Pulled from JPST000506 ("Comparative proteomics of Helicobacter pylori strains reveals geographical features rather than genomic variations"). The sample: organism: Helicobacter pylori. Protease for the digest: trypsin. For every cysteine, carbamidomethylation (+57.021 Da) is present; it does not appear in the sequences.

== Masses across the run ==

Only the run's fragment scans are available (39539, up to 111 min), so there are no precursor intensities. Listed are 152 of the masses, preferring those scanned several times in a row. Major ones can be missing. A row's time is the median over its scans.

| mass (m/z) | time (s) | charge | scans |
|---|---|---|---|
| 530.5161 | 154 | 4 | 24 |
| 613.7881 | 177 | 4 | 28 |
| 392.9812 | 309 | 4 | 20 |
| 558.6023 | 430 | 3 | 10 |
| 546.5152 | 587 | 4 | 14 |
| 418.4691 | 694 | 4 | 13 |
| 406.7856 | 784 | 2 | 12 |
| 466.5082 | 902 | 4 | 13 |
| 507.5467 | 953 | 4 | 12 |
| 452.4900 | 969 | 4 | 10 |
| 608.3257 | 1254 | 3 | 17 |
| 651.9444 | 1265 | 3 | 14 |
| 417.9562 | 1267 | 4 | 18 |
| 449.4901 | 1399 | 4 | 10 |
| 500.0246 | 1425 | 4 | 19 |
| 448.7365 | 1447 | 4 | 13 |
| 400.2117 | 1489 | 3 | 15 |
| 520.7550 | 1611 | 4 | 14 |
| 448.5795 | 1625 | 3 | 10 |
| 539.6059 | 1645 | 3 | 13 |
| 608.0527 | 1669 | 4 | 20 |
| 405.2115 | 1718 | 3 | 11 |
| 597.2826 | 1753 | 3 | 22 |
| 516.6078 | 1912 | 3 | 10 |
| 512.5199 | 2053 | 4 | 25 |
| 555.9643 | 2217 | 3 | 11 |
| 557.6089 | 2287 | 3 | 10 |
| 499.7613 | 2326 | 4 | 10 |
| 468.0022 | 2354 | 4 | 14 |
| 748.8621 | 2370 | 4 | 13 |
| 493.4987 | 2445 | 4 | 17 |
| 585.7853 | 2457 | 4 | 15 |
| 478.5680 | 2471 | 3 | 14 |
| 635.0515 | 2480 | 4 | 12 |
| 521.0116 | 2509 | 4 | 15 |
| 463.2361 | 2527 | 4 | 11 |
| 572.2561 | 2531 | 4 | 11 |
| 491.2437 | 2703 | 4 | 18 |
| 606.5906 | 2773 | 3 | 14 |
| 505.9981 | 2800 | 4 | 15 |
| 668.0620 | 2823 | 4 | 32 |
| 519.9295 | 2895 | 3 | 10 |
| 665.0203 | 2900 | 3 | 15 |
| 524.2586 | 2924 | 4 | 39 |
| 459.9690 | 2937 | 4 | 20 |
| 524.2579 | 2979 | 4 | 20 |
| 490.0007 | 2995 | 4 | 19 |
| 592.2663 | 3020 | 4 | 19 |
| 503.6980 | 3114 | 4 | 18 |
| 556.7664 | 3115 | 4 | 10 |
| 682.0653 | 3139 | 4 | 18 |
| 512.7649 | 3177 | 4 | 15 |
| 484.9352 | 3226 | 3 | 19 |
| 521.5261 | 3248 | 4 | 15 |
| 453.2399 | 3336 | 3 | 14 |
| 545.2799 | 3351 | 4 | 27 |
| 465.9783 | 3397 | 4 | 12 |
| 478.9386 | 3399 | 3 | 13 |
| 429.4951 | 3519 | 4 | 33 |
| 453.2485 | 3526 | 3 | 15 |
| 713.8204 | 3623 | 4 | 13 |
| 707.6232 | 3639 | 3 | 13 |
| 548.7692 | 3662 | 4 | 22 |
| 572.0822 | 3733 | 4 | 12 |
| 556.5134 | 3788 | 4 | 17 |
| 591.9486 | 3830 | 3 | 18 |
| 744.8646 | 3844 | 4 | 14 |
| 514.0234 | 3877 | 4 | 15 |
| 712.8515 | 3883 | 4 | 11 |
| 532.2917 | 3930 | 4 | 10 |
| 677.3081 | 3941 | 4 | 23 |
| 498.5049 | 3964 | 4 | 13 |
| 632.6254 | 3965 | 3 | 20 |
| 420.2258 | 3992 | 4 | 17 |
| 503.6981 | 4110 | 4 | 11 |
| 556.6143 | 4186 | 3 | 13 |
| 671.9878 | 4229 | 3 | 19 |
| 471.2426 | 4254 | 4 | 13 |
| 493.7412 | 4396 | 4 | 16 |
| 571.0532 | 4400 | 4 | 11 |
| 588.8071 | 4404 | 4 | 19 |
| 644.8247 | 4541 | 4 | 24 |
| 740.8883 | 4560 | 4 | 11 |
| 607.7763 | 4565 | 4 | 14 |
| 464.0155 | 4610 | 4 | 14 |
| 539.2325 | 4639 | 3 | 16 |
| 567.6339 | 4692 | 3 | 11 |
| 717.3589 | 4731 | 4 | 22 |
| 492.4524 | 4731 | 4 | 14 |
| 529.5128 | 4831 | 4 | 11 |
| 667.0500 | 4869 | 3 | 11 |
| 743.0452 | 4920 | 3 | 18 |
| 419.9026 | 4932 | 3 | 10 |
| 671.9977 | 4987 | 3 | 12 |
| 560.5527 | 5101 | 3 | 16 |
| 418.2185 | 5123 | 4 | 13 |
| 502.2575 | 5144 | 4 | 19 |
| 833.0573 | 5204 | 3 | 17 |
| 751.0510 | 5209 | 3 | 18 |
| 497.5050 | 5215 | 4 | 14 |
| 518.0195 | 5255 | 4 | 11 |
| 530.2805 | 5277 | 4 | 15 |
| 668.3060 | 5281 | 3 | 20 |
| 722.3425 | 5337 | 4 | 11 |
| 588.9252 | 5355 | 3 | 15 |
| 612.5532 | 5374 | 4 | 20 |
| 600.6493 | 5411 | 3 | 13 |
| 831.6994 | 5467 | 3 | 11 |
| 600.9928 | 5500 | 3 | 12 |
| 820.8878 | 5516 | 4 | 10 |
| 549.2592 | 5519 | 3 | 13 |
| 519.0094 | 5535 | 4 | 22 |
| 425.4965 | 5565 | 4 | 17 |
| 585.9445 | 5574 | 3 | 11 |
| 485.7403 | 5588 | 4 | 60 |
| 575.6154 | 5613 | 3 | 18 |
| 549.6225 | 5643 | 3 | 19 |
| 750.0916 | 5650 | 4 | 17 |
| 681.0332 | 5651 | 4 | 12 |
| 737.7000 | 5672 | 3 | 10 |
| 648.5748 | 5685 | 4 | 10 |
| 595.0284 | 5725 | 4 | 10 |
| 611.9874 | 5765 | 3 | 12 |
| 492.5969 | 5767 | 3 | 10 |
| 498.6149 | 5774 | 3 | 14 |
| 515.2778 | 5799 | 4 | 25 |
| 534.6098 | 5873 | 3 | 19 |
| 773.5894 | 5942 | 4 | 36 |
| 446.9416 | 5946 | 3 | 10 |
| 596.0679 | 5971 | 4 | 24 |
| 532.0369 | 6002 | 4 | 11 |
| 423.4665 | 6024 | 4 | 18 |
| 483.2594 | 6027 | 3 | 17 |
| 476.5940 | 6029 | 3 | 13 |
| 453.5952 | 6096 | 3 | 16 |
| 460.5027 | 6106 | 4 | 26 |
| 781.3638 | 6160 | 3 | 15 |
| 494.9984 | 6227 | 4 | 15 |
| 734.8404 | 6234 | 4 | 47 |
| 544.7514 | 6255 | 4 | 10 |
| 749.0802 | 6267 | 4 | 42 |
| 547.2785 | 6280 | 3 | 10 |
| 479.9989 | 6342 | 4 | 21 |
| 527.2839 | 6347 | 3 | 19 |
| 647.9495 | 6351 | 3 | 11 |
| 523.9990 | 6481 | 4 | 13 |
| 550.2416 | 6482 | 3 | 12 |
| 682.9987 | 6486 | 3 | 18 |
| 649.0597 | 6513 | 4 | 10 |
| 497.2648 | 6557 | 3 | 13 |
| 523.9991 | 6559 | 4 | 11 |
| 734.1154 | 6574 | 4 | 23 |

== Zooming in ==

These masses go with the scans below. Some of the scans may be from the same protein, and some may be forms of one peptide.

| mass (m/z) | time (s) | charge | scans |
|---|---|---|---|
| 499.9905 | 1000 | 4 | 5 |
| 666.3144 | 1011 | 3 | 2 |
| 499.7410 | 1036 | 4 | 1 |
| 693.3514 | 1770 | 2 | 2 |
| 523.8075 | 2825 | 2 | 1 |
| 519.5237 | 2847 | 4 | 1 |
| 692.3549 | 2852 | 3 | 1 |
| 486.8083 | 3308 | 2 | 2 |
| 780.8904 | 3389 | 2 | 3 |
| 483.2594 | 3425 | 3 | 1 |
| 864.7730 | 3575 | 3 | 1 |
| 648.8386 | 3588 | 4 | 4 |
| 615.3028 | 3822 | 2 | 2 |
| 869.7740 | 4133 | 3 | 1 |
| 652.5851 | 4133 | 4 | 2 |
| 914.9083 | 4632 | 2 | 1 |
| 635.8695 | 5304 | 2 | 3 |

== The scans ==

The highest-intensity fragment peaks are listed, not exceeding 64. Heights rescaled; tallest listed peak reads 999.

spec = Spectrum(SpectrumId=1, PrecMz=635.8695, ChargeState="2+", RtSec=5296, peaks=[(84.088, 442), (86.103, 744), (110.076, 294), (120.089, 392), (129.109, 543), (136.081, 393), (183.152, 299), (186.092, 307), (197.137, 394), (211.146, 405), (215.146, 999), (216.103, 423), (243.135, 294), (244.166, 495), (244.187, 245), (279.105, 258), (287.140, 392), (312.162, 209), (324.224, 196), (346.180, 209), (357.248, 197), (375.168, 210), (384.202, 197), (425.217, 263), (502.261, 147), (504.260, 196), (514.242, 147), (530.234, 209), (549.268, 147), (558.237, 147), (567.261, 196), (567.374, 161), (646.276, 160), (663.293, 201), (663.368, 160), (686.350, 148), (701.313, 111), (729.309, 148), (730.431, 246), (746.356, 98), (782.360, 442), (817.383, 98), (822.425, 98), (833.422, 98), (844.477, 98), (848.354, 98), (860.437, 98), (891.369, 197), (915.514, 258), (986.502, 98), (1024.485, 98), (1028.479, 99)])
Peptide: ELIANYPILPK
Probability correct: 99%
Protein: S-adenosylmethionine:tRNA ribosyltransferase-isomerase (queA, A0A7K1NZA8)
Ions assigned: 215.146 [a2], 243.135 [b2], 244.166 [y2], 324.224 [int(PIL)], 357.248 [y3], 567.374 [y5], 686.350 [b6-H2O], 730.431 [y6], 844.477 [y7], 915.514 [y8]

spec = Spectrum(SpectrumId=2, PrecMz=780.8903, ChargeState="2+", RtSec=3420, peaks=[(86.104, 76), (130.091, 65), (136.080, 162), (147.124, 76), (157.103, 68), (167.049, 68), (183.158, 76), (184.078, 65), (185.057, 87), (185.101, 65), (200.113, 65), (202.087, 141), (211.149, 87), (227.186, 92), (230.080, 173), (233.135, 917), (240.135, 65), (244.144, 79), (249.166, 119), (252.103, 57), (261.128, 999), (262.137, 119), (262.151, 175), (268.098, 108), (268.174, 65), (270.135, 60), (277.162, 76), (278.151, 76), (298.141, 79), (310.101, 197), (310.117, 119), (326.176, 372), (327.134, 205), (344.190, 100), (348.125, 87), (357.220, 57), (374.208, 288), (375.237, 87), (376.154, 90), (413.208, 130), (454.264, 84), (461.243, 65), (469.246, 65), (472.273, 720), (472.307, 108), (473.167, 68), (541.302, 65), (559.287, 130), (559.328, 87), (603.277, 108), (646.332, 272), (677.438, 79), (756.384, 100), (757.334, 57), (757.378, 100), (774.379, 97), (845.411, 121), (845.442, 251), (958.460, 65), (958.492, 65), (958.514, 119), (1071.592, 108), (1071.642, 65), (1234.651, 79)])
Peptide: NDPYLLAQSSPLDK
Probability correct: 99%
Protein: Tellurite resistance TerB family protein (AM496_07470, A0ABD4B3Y4)
Ions assigned: 130.091 [y1-NH3], 202.087 [a2], 230.080 [b2], 262.137 [y2], 310.101 [b3-NH3], 327.134 [b3], 357.220 [y3-H2O], 374.208 [int(PYL)], 375.237 [y3], 454.264 [y4-H2O], 472.273 [y4], 473.167 [b4-NH3], 541.302 [y5-H2O], 559.328 [y5], 603.277 [b5], 646.332 [y6], 756.384 [y7-H2O], 757.378 [y7-NH3], 774.379 [y7], 845.442 [y8], 958.514 [y9], 1071.592 [y10], 1234.651 [y11]

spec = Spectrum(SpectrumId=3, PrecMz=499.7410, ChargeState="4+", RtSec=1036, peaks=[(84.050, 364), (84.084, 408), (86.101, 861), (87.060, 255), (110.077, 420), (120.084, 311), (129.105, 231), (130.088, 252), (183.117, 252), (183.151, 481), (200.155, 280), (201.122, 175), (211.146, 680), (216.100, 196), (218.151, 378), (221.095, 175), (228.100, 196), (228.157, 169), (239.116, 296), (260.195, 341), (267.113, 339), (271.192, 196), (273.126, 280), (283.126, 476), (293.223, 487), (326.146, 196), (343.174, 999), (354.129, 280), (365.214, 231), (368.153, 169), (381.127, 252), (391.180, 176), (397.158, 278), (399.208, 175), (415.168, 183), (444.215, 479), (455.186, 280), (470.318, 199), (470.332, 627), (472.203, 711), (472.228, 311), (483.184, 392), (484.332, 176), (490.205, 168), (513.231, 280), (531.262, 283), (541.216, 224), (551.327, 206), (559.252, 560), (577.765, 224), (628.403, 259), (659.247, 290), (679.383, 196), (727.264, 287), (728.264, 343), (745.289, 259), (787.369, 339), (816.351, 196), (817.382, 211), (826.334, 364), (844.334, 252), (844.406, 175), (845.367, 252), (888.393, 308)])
Peptide: RADESLDTHEYQSVFAK
Probability correct: 99%
Protein: a variant or close relative of S-adenosylmethionine:tRNA ribosyltransferase-isomerase (queA, A0A7K1NZA8)
Ions assigned: 84.084 [Imm-K-NH3], 120.084 [Imm-F], 129.105 [y1-H2O], 130.088 [y1-NH3], 183.117 [y3(2+)], 200.155 [a2], 201.122 [y2-NH3], 218.151 [y2], 228.100 [b4-NH3(2+)], 326.146 [b3-NH3], 343.174 [b3], 365.214 [y3], 368.153 [int(THE)], 455.186 [b4-NH3], 472.203 [b4], 483.184 [int(DTHE)], 513.231 [b9(2+)], 531.262 [a5], 541.216 [b5-H2O], 551.327 [y5], 559.252 [b5], 577.765 [b10(2+)], 679.383 [y6], 787.369 [b7], 816.351 [b14(2+)], 888.393 [b8]

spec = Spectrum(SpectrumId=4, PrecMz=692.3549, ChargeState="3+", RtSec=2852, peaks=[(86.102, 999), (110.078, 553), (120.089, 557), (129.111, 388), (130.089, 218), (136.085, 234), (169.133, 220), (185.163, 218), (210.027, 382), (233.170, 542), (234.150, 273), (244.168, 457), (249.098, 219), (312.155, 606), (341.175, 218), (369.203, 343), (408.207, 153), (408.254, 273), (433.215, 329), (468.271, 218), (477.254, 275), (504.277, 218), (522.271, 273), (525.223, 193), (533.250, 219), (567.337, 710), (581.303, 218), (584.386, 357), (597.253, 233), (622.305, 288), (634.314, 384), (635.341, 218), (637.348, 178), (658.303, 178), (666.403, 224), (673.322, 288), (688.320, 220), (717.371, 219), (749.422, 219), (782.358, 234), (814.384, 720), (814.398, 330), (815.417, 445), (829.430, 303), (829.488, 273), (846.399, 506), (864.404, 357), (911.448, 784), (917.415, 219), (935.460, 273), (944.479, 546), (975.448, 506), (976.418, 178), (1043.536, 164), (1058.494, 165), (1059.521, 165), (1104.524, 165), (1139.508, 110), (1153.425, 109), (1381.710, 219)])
Peptide: EIAHALNDAPVDYVVVHGR
Probability correct: 99%
Protein: Probable tRNA-dihydrouridine synthase (dus, O25427)
Ions assigned: 129.111 [Imm-R], 312.155 [int(PVD)], 369.203 [y3], 433.215 [b4-H2O], 468.271 [y4], 522.271 [b5], 567.337 [y5], 635.341 [b6], 666.403 [y6], 749.422 [b7], 829.488 [y7], 846.399 [b8-H2O], 864.404 [b8], 917.415 [b9-H2O], 935.460 [b9], 944.479 [y8], 1043.536 [y9]

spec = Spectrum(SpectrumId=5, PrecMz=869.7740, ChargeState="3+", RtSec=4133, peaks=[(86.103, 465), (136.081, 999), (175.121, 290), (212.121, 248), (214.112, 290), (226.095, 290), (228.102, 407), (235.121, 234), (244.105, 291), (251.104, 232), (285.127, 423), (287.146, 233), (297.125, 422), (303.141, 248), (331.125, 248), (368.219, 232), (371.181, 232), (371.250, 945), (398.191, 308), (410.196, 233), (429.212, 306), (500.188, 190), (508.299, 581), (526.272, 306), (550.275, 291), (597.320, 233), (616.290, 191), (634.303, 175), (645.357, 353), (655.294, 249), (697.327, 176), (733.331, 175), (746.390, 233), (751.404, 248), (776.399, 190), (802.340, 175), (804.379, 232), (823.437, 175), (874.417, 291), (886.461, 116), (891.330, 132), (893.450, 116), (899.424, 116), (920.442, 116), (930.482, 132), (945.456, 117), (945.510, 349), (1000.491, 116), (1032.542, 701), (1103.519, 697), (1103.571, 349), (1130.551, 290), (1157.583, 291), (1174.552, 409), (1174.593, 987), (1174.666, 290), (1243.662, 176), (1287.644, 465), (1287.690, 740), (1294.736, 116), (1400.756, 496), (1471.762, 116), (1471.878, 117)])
Peptide: GLYSNEAGLGSSAIIAASAQTHHPVR
Probability correct: 99%
Protein: Transporter (AA973_04285, A0A1A9HB77)
Ions assigned: 175.121 [y1], 331.125 [int(SNE)], 371.250 [y3], 429.212 [y7-NH3(2+)], 508.299 [y4], 645.357 [y5], 746.390 [y6], 823.437 [y16(2+)], 945.456 [b10-NH3], 945.510 [y8], 1032.542 [y9], 1103.571 [y10], 1157.583 [y11-NH3], 1174.593 [y11], 1287.690 [y12], 1400.756 [y13], 1471.762 [y14]

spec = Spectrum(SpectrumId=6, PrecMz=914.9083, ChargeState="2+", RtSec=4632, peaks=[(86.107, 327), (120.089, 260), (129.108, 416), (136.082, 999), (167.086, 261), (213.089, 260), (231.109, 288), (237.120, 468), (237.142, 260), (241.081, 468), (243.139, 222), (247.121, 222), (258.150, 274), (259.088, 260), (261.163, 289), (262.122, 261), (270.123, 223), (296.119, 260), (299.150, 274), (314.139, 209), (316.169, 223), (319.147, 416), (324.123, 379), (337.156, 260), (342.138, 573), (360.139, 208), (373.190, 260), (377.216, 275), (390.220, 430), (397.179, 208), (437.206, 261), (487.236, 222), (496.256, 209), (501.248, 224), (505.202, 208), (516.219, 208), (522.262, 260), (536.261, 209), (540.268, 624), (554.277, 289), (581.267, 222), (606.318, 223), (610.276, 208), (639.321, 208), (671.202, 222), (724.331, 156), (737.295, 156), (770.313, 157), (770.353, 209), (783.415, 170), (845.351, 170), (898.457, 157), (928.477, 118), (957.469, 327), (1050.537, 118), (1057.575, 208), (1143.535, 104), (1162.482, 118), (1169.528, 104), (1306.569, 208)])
Peptide: EETYYSVGGGFVYTEK
Probability correct: 90%
Protein: L-serine dehydratase (sdaA, P56072)
Ions assigned: 241.081 [b2-H2O], 258.150 [y2-H2O], 259.088 [b2], 262.122 [int(GGF)], 342.138 [b3-H2O], 360.139 [b3], 377.216 [y3], 505.202 [b4-H2O], 522.262 [y4-H2O], 540.268 [y4], 639.321 [y5], 957.469 [y9], 1143.535 [y11]

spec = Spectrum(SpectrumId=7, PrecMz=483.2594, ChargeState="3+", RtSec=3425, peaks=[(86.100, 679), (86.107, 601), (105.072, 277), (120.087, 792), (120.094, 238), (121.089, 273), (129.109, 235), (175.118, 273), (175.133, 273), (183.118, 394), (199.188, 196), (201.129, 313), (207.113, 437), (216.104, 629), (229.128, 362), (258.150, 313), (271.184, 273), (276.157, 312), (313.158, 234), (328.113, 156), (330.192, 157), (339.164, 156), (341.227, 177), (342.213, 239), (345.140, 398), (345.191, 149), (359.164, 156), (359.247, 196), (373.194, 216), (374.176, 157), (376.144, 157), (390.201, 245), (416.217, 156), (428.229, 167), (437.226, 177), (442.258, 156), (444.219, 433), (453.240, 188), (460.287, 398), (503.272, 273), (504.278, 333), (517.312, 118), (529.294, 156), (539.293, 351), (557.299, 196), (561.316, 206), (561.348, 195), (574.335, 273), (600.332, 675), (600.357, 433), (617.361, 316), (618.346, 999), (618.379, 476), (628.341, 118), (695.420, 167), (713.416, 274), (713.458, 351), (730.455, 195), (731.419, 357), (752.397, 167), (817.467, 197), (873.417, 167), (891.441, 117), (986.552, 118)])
Peptide: SQEILCVGTTALR
Probability correct: 99%
Protein: S-adenosylmethionine:tRNA ribosyltransferase-isomerase (queA, A0A7K1NZA8)
Ions assigned: 175.118 [y1], 216.104 [b2], 271.184 [y2-NH3], 328.113 [b3-NH3], 341.227 [y3-H2O], 342.213 [y3-NH3], 345.140 [b3], 359.247 [y3], 373.194 [int(LCV)], 460.287 [y4], 561.348 [y5], 600.357 [y6-H2O], 618.346 [y6]

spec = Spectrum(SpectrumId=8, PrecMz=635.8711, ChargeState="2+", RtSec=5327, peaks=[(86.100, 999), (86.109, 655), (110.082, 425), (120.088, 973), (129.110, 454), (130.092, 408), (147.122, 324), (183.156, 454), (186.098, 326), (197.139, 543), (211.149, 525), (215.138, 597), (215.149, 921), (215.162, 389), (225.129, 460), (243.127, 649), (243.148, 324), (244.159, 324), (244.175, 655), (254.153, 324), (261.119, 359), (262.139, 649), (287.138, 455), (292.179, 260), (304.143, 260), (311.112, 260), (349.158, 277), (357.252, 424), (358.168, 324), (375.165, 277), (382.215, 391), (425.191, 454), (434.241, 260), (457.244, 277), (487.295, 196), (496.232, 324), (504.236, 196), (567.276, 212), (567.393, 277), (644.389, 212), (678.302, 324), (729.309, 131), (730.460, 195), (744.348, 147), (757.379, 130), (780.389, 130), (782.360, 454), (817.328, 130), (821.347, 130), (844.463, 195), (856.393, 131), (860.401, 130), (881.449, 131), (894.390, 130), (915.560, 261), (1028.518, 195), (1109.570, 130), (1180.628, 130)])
Same precursor as scan 1. Shared peaks include scan 1's y2, y3 and y7.
Peptide: ELIANYPILPK
Probability correct: 99%
Protein: S-adenosylmethionine:tRNA ribosyltransferase-isomerase (queA, A0A7K1NZA8)
Ions assigned: 86.100 [Imm-L/I], 130.092 [y1-NH3], 215.138 [a2], 225.129 [b2-H2O], 243.127 [b2], 244.159 [y2], 357.252 [y3], 567.393 [y5], 730.460 [y6], 844.463 [y7], 915.560 [y8]

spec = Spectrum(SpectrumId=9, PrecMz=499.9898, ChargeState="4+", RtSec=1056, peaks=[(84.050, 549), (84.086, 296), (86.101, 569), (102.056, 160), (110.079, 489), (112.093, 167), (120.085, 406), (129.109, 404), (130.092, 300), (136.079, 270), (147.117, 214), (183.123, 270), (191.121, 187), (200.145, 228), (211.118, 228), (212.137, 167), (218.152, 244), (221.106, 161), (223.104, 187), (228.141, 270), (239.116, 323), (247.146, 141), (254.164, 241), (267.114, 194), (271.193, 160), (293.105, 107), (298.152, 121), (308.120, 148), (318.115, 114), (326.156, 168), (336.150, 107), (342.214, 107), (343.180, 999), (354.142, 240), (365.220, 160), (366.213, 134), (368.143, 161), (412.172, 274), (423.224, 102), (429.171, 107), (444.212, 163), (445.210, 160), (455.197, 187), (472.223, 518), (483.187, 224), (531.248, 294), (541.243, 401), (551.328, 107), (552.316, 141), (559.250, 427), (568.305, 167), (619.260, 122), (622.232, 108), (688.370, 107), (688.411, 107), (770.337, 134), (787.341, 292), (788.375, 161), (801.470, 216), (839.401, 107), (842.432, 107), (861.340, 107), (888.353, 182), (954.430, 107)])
Peptide: RADESLDTHEYQSVFAK picked at isotope +1
Probability correct: 98%
Protein: a variant or close relative of S-adenosylmethionine:tRNA ribosyltransferase-isomerase (queA, A0A7K1NZA8)
Ions assigned: 102.056 [Imm-E], 129.109 [a1], 136.079 [Imm-Y], 147.117 [y1], 200.145 [a2], 211.118 [b2-NH3], 218.152 [y2], 228.141 [b2], 326.156 [b3-NH3], 343.180 [b3], 354.142 [int(DTH)], 365.220 [y3], 455.197 [b4-NH3], 472.223 [b4], 483.187 [int(DTHE)], 531.248 [a5], 541.243 [b5-H2O], 551.328 [y5], 559.250 [b5], 770.337 [b7-NH3], 787.341 [b7], 842.432 [y7], 954.430 [y8-NH3]

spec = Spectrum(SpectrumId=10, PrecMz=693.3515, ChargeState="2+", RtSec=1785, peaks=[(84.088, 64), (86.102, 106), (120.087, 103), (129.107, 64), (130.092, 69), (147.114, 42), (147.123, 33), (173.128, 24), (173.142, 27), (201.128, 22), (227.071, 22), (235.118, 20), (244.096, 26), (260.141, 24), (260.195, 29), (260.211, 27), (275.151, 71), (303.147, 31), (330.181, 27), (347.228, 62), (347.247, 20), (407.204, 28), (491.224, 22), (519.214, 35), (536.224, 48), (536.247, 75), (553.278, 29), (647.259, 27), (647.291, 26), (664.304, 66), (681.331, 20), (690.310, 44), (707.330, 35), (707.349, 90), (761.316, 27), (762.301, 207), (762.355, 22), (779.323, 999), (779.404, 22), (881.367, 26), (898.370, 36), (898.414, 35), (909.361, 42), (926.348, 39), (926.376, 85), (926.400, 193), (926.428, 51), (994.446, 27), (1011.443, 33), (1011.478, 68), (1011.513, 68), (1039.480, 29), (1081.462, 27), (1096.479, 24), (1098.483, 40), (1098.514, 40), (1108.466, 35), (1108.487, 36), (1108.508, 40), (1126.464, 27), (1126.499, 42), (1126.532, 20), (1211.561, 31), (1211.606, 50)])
Peptide: RYSEQDFISLK
Probability correct: 99%
Protein: Tellurite resistance TerB family protein (AM496_07470, A0ABD4B3Y4)
Ions assigned: 147.114 [y1], 244.096 [int(QD)], 260.195 [y2], 303.147 [b2-NH3], 347.228 [y3], 407.204 [b3], 519.214 [b4-NH3], 536.247 [b4], 664.304 [b5], 761.316 [b6-H2O], 762.301 [b6-NH3], 779.323 [b6], 898.414 [a7], 909.361 [b7-NH3], 926.400 [b7], 1011.478 [a8], 1039.480 [b8], 1098.514 [a9], 1108.508 [b9-H2O], 1126.532 [b9], 1211.606 [y10-H2O]

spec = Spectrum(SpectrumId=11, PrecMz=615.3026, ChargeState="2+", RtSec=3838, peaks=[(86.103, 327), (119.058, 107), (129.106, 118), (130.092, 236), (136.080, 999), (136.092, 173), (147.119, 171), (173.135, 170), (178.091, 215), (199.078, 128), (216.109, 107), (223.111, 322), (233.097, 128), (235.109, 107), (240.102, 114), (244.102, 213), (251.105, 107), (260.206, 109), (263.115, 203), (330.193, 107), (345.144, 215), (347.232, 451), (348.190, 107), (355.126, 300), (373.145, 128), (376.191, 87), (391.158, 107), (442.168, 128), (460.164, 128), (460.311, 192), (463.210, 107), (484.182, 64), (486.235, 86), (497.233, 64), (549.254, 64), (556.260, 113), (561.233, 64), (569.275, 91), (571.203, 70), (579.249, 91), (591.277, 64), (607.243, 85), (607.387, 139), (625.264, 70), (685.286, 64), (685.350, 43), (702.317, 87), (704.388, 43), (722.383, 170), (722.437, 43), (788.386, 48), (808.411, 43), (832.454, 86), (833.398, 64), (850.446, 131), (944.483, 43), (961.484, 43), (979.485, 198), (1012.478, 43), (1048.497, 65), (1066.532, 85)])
Peptide: YSEQDFISLK
Probability correct: 99%
Protein: Tellurite resistance TerB family protein (AM496_07470, A0ABD4B3Y4)
Ions assigned: 136.080 [a1], 223.111 [a2], 233.097 [b2-H2O], 251.105 [b2], 260.206 [y2], 330.193 [y3-NH3], 345.144 [int(SEQ)], 347.232 [y3], 348.190 [int(FIS)], 376.191 [int(DFI)], 391.158 [int(QDF)], 460.164 [int(SEQD)], 460.311 [y4], 463.210 [int(DFIS)], 607.387 [y5], 704.388 [y6-H2O], 722.383 [y6], 832.454 [y7-H2O], 850.446 [y7], 961.484 [y8-H2O], 979.485 [y8], 1048.497 [y9-H2O], 1066.532 [y9]

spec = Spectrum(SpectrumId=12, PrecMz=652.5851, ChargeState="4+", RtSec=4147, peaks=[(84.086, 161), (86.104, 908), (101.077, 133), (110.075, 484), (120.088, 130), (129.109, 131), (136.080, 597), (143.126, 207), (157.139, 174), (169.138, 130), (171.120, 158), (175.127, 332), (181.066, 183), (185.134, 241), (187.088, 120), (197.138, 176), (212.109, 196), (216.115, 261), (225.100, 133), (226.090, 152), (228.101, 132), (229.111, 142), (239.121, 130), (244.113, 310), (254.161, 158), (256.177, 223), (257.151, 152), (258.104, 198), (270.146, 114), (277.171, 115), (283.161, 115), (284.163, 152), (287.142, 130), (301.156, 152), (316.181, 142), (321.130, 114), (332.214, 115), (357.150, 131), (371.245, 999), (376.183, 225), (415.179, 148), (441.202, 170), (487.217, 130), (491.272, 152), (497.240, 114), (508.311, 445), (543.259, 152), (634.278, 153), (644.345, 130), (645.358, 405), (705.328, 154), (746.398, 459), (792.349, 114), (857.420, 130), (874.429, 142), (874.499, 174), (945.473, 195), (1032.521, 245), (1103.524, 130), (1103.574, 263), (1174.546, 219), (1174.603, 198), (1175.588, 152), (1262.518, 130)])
The same neutral mass as scan 5, at another charge and at about the same time. Shared peaks include that scan's y3, y4, y5, y6, y9, y10 and y11.
Peptide: GLYSNEAGLGSSAIIAASAQTHHPVR
Probability correct: 90%
Protein: Transporter (AA973_04285, A0A1A9HB77)
Ions assigned: 256.177 [y2-H2O], 257.151 [y2-NH3], 258.104 [int(EAG)], 371.245 [y3], 491.272 [y14(3+)], 508.311 [y4], 644.345 [y12(2+)], 645.358 [y5], 746.398 [y6], 792.349 [b8], 857.420 [y7-NH3], 945.473 [y8], 1032.521 [y9], 1103.574 [y10], 1174.603 [y11], 1175.588 [y11+i]

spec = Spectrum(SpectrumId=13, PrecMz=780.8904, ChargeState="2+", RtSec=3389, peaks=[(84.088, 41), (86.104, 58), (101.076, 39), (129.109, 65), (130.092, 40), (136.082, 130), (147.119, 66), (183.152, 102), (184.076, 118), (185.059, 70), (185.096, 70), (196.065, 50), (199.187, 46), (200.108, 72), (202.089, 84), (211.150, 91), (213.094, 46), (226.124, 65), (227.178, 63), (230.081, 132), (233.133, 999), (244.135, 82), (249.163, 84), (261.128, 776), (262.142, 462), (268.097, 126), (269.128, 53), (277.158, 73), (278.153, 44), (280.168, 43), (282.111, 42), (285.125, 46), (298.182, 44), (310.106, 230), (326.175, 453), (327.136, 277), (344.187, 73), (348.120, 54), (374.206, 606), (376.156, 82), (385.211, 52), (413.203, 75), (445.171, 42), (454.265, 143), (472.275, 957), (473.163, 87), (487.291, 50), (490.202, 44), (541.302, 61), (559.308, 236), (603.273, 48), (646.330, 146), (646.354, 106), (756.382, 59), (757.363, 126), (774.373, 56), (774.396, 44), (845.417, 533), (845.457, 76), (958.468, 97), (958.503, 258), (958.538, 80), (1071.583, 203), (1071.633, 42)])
The same precursor as scan 2. Shared peaks include scan 2's b3, b5, y2, y4, y6, y7, y9 and y10.
Peptide: NDPYLLAQSSPLDK
Probability correct: 99%
Protein: Tellurite resistance TerB family protein (AM496_07470, A0ABD4B3Y4)
Ions assigned: 202.089 [a2], 227.178 [int(LL)], 230.081 [b2], 244.135 [y2-H2O], 249.163 [int(YL-CO)], 262.142 [y2], 277.158 [int(YL)], 310.106 [b3-NH3], 326.175 [int(PLD)], 327.136 [b3], 374.206 [int(PYL)], 385.211 [int(SSPL)], 413.203 [int(SPLD)], 454.265 [y4-H2O], 472.275 [y4], 473.163 [b4-NH3], 487.291 [int(PYLL)], 490.202 [b4], 541.302 [y5-H2O], 559.308 [y5], 603.273 [b5], 646.330 [y6], 756.382 [y7-H2O], 757.363 [y7-NH3], 774.396 [y7], 845.417 [y8], 958.503 [y9], 1071.583 [y10]

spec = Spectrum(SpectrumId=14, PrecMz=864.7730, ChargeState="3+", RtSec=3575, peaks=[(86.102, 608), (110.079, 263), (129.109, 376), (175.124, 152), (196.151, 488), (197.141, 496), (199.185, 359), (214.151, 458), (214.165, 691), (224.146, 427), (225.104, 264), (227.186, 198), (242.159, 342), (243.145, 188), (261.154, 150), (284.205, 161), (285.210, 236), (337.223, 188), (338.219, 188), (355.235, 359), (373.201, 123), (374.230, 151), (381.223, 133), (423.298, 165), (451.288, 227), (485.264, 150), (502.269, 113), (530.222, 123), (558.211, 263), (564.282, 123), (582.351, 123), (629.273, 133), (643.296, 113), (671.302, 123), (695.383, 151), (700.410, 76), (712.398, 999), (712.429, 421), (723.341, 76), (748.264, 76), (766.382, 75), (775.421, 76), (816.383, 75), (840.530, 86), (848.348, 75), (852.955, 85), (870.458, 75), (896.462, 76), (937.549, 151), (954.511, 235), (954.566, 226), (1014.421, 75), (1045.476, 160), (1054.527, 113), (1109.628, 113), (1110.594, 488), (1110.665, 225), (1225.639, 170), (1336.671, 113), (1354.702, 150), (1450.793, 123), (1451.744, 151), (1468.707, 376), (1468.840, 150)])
Peptide: QIIIMMASHVNEDGVNKPIQAGAR
Probability correct: 99%
Protein: Response regulator (EC547_02160, A0AB37V143)
Ions assigned: 175.124 [y1], 214.151 [a2], 224.146 [b2-H2O], 242.159 [b2], 243.145 [int(NK)], 337.223 [b3-H2O], 338.219 [b3-NH3], 355.235 [b3], 451.288 [b4-NH3], 485.264 [y5-NH3], 502.269 [y5], 582.351 [b5-NH3], 695.383 [y7-NH3], 712.398 [y7], 775.421 [y15-H2O(2+)], 840.530 [y8], 852.955 [y16(2+)], 870.458 [b8-H2O], 896.462 [y17(2+)], 937.549 [y9-NH3], 954.566 [y9], 1054.527 [y20-NH3(2+)], 1110.594 [y21-H2O(2+)], 1110.665 [y11], 1225.639 [y12], 1336.671 [y13-H2O], 1354.702 [y13], 1450.793 [y14-H2O], 1451.744 [y14-NH3], 1468.707 [y14]

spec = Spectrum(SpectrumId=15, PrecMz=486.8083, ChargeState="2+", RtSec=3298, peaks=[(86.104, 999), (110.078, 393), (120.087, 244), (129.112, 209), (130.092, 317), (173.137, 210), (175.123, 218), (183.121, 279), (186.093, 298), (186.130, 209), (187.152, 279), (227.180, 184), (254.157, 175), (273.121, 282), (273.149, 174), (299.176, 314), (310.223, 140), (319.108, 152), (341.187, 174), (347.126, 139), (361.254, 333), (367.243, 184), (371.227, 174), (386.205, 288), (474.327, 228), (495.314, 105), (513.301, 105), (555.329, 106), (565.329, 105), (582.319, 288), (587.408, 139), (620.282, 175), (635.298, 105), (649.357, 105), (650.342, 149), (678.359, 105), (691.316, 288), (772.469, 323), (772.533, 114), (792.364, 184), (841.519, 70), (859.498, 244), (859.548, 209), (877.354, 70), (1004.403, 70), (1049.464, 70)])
Peptide: ISANLLTLK
Probability correct: 50%
Runners-up: LSANLLTLK (50%)
Leucine and isoleucine cannot be told apart here.
Protein: Transporter (AA973_04285, A0A1A9HB77)
Ions assigned, assuming the first: 254.157 [b3-H2O], 361.254 [y3], 386.205 [b4], 474.327 [y4], 587.408 [y5], 772.469 [y7], 841.519 [y8-H2O], 859.548 [y8]

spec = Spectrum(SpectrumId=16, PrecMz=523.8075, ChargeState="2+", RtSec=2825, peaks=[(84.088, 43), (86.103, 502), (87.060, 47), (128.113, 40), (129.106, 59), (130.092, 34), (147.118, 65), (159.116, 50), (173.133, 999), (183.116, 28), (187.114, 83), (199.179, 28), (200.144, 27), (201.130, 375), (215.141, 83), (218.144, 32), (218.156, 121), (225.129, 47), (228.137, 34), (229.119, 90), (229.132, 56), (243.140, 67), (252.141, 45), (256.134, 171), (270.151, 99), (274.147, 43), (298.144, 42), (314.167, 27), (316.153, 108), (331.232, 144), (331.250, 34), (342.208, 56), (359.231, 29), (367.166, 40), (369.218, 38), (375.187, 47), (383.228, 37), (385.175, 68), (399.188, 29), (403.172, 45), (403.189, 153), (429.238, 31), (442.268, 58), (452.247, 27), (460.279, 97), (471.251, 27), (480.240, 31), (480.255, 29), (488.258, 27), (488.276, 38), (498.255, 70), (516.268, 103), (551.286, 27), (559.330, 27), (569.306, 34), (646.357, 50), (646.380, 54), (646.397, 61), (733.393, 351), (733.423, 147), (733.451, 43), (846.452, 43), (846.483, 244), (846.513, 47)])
Peptide: SLISSVELAK
Probability correct: 50%
Runners-up: SLLSSVELAK (50%)
Leucine and isoleucine cannot be told apart here.
Protein: Lipase (B0X69_02455, A0A4Y4X1Q0)
Ions assigned, assuming the first: 129.106 [y1-H2O], 147.118 [y1], 173.133 [a2], 183.116 [b2-H2O], 200.144 [y2-H2O], 201.130 [b2], 218.144 [y2], 229.119 [int(VE)], 298.144 [int(SVE-H2O)], 314.167 [int(ELA)], 316.153 [int(SVE)], 331.232 [y3], 342.208 [int(VEL)], 383.228 [b4-H2O], 403.189 [int(SSVE)], 429.238 [int(SVEL)], 442.268 [y4-H2O], 460.279 [y4], 488.276 [b5], 559.330 [y5], 646.380 [y6], 733.423 [y7], 846.483 [y8]

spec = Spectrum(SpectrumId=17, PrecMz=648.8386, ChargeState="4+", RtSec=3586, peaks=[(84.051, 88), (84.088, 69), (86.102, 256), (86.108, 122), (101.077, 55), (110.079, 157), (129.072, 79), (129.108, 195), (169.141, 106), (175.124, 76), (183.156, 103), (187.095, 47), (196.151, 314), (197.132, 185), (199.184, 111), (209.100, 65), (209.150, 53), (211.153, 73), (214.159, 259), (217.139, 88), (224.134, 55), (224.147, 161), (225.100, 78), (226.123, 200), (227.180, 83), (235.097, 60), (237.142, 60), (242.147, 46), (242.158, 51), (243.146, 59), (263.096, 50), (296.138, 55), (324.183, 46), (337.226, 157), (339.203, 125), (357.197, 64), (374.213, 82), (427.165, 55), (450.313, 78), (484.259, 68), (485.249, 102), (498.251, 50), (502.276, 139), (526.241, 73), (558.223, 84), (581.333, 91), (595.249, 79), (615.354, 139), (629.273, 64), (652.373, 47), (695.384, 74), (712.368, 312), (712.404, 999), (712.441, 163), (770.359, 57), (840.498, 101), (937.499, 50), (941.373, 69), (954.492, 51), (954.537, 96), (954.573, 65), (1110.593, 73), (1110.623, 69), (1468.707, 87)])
The same neutral mass as scan 14, in a different charge state and at about the same time. Shared peaks include that scan's y5, y7 and y14.
Peptide: QIIIMMASHVNEDGVNKPIQAGAR
Probability correct: 90%
Protein: Response regulator (EC547_02160, A0AB37V143)
Ions assigned: 214.159 [a2], 224.134 [b2-H2O], 242.147 [b2], 296.138 [int(ASH)], 337.226 [b3-H2O], 339.203 [int(PIQ)], 374.213 [y4], 450.313 [b4-H2O], 485.249 [y5-NH3], 502.276 [y5], 581.333 [b5-H2O], 615.354 [y6], 695.384 [y7-NH3], 712.368 [b6-H2O], 712.404 [y7], 770.359 [b14(2+)], 840.498 [y8], 937.499 [y9-NH3], 954.537 [y9], 1110.623 [y11], 1468.707 [y14]

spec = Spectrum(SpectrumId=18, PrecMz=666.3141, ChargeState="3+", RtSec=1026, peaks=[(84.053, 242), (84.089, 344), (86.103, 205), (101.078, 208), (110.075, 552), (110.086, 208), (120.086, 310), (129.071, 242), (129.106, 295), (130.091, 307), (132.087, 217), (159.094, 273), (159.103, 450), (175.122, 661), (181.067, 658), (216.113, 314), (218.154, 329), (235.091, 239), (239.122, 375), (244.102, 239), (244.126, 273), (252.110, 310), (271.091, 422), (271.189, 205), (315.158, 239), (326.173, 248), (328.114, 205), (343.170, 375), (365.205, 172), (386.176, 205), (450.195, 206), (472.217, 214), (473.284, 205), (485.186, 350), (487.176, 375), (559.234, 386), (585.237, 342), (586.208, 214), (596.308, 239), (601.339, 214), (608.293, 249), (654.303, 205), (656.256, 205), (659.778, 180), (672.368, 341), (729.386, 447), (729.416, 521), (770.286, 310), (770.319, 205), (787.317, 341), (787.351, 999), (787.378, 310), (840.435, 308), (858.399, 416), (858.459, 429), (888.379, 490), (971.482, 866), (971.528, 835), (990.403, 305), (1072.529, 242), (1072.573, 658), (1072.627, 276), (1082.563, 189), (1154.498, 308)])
Peptide: RADESLDTHEYQSVFAK picked at isotope +1
Probability correct: 95%
Protein: a variant or close relative of S-adenosylmethionine:tRNA ribosyltransferase-isomerase (queA, A0A7K1NZA8)
Ions assigned: 130.091 [y1-NH3], 218.154 [y2], 315.158 [int(QSV)], 343.170 [b3], 365.205 [y3], 472.217 [b4], 559.234 [b5], 596.308 [y10-H2O(2+)], 654.303 [b6-H2O], 770.319 [b7-NH3], 787.351 [b7], 888.379 [b8], 971.482 [y8], 1154.498 [b10]
Looks chimeric with: QCGWAANHTLEGAQNLAR/3 at m/z 666.32, with 473.284 [y4], 601.339 [y5], 672.368 [y6], 729.386 [y7], 971.528 [y9], 1072.573 [y10]

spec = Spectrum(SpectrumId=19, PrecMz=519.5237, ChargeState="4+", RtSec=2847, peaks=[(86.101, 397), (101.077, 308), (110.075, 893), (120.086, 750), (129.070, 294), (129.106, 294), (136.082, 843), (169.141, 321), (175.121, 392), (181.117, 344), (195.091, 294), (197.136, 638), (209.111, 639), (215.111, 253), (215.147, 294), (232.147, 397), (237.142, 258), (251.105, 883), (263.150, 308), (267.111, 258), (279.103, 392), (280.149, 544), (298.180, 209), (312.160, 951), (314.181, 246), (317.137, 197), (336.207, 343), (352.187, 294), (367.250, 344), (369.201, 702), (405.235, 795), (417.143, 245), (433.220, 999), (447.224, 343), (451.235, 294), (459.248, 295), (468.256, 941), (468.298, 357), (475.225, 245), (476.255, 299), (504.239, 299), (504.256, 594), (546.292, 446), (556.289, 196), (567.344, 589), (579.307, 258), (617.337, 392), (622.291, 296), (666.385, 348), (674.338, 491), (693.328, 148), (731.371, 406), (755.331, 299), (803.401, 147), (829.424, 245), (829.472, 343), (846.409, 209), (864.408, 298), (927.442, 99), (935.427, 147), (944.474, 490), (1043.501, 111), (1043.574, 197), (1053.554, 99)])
Same neutral mass as scan 4, in a different charge state and at about the same time. The peaks in common include that scan's b8, y3, y5, y7 and y8.
Peptide: EIAHALNDAPVDYVVVHGR
Probability correct: 99%
Protein: Probable tRNA-dihydrouridine synthase (dus, O25427)
Ions assigned: 175.121 [y1], 215.111 [y2-NH3], 215.147 [a2], 232.147 [y2], 312.160 [int(PVD)], 314.181 [b3], 336.207 [int(VVH)], 369.201 [y3], 433.220 [b4-H2O], 451.235 [b4], 468.256 [y4], 475.225 [int(PVDY)], 504.256 [b5-H2O], 567.344 [y5], 617.337 [b6-H2O], 666.385 [y6], 731.371 [b7-H2O], 829.472 [y7], 846.409 [b8-H2O], 864.408 [b8], 927.442 [y8-NH3], 935.427 [b9], 944.474 [y8], 1043.574 [y9]

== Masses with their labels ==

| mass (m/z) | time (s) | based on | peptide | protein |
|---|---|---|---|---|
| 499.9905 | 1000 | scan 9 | RADESLDTHEYQSVFAK picked at isotope +1 | a variant or close relative of queA |
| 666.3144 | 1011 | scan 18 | RADESLDTHEYQSVFAK picked at isotope +1 | a variant or close relative of queA |
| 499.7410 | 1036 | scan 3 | RADESLDTHEYQSVFAK | a variant or close relative of queA |
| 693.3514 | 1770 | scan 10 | RYSEQDFISLK | Tellurite resistance TerB family protein (A0ABD4B3Y4) |
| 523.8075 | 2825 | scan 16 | SLISSVELAK (I or L uncertain) | Lipase (A0A4Y4X1Q0) |
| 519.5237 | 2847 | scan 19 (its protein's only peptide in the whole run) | EIAHALNDAPVDYVVVHGR | dus (rests on one peptide) |
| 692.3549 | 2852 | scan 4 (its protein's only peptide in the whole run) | EIAHALNDAPVDYVVVHGR | dus (rests on one peptide) |
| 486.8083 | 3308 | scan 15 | ISANLLTLK (I or L uncertain) | Transporter (A0A1A9HB77) |
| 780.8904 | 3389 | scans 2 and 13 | NDPYLLAQSSPLDK | Tellurite resistance TerB family protein (A0ABD4B3Y4) |
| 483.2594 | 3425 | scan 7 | SQEILCVGTTALR | queA |
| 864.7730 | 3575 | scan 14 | QIIIMMASHVNEDGVNKPIQAGAR | Response regulator (A0AB37V143) |
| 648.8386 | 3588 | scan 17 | QIIIMMASHVNEDGVNKPIQAGAR | Response regulator (A0AB37V143) |
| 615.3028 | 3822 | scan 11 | YSEQDFISLK | Tellurite resistance TerB family protein (A0ABD4B3Y4) |
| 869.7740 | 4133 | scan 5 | GLYSNEAGLGSSAIIAASAQTHHPVR | Transporter (A0A1A9HB77) |
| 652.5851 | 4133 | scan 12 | GLYSNEAGLGSSAIIAASAQTHHPVR | Transporter (A0A1A9HB77) |
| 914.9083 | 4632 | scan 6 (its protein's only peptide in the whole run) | EETYYSVGGGFVYTEK | sdaA (rests on one peptide) |
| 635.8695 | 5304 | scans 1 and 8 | ELIANYPILPK | queA |

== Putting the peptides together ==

- Scans 1, 3, 7, 8, 9 and 18: 3 peptides of S-adenosylmethionine:tRNA ribosyltransferase-isomerase (queA, A0A7K1NZA8) or of its close relatives.
- Scans 2, 10, 11 and 13: 3 peptides of Tellurite resistance TerB family protein (AM496_07470, A0ABD4B3Y4). These scans cover residues 41-54 and 229-239 of its 255 residues.
- Scans 5, 12 and 15: 2 peptides of Transporter (AA973_04285, A0A1A9HB77). These scans cover residues 269-294 and 334-342 of its 450 residues.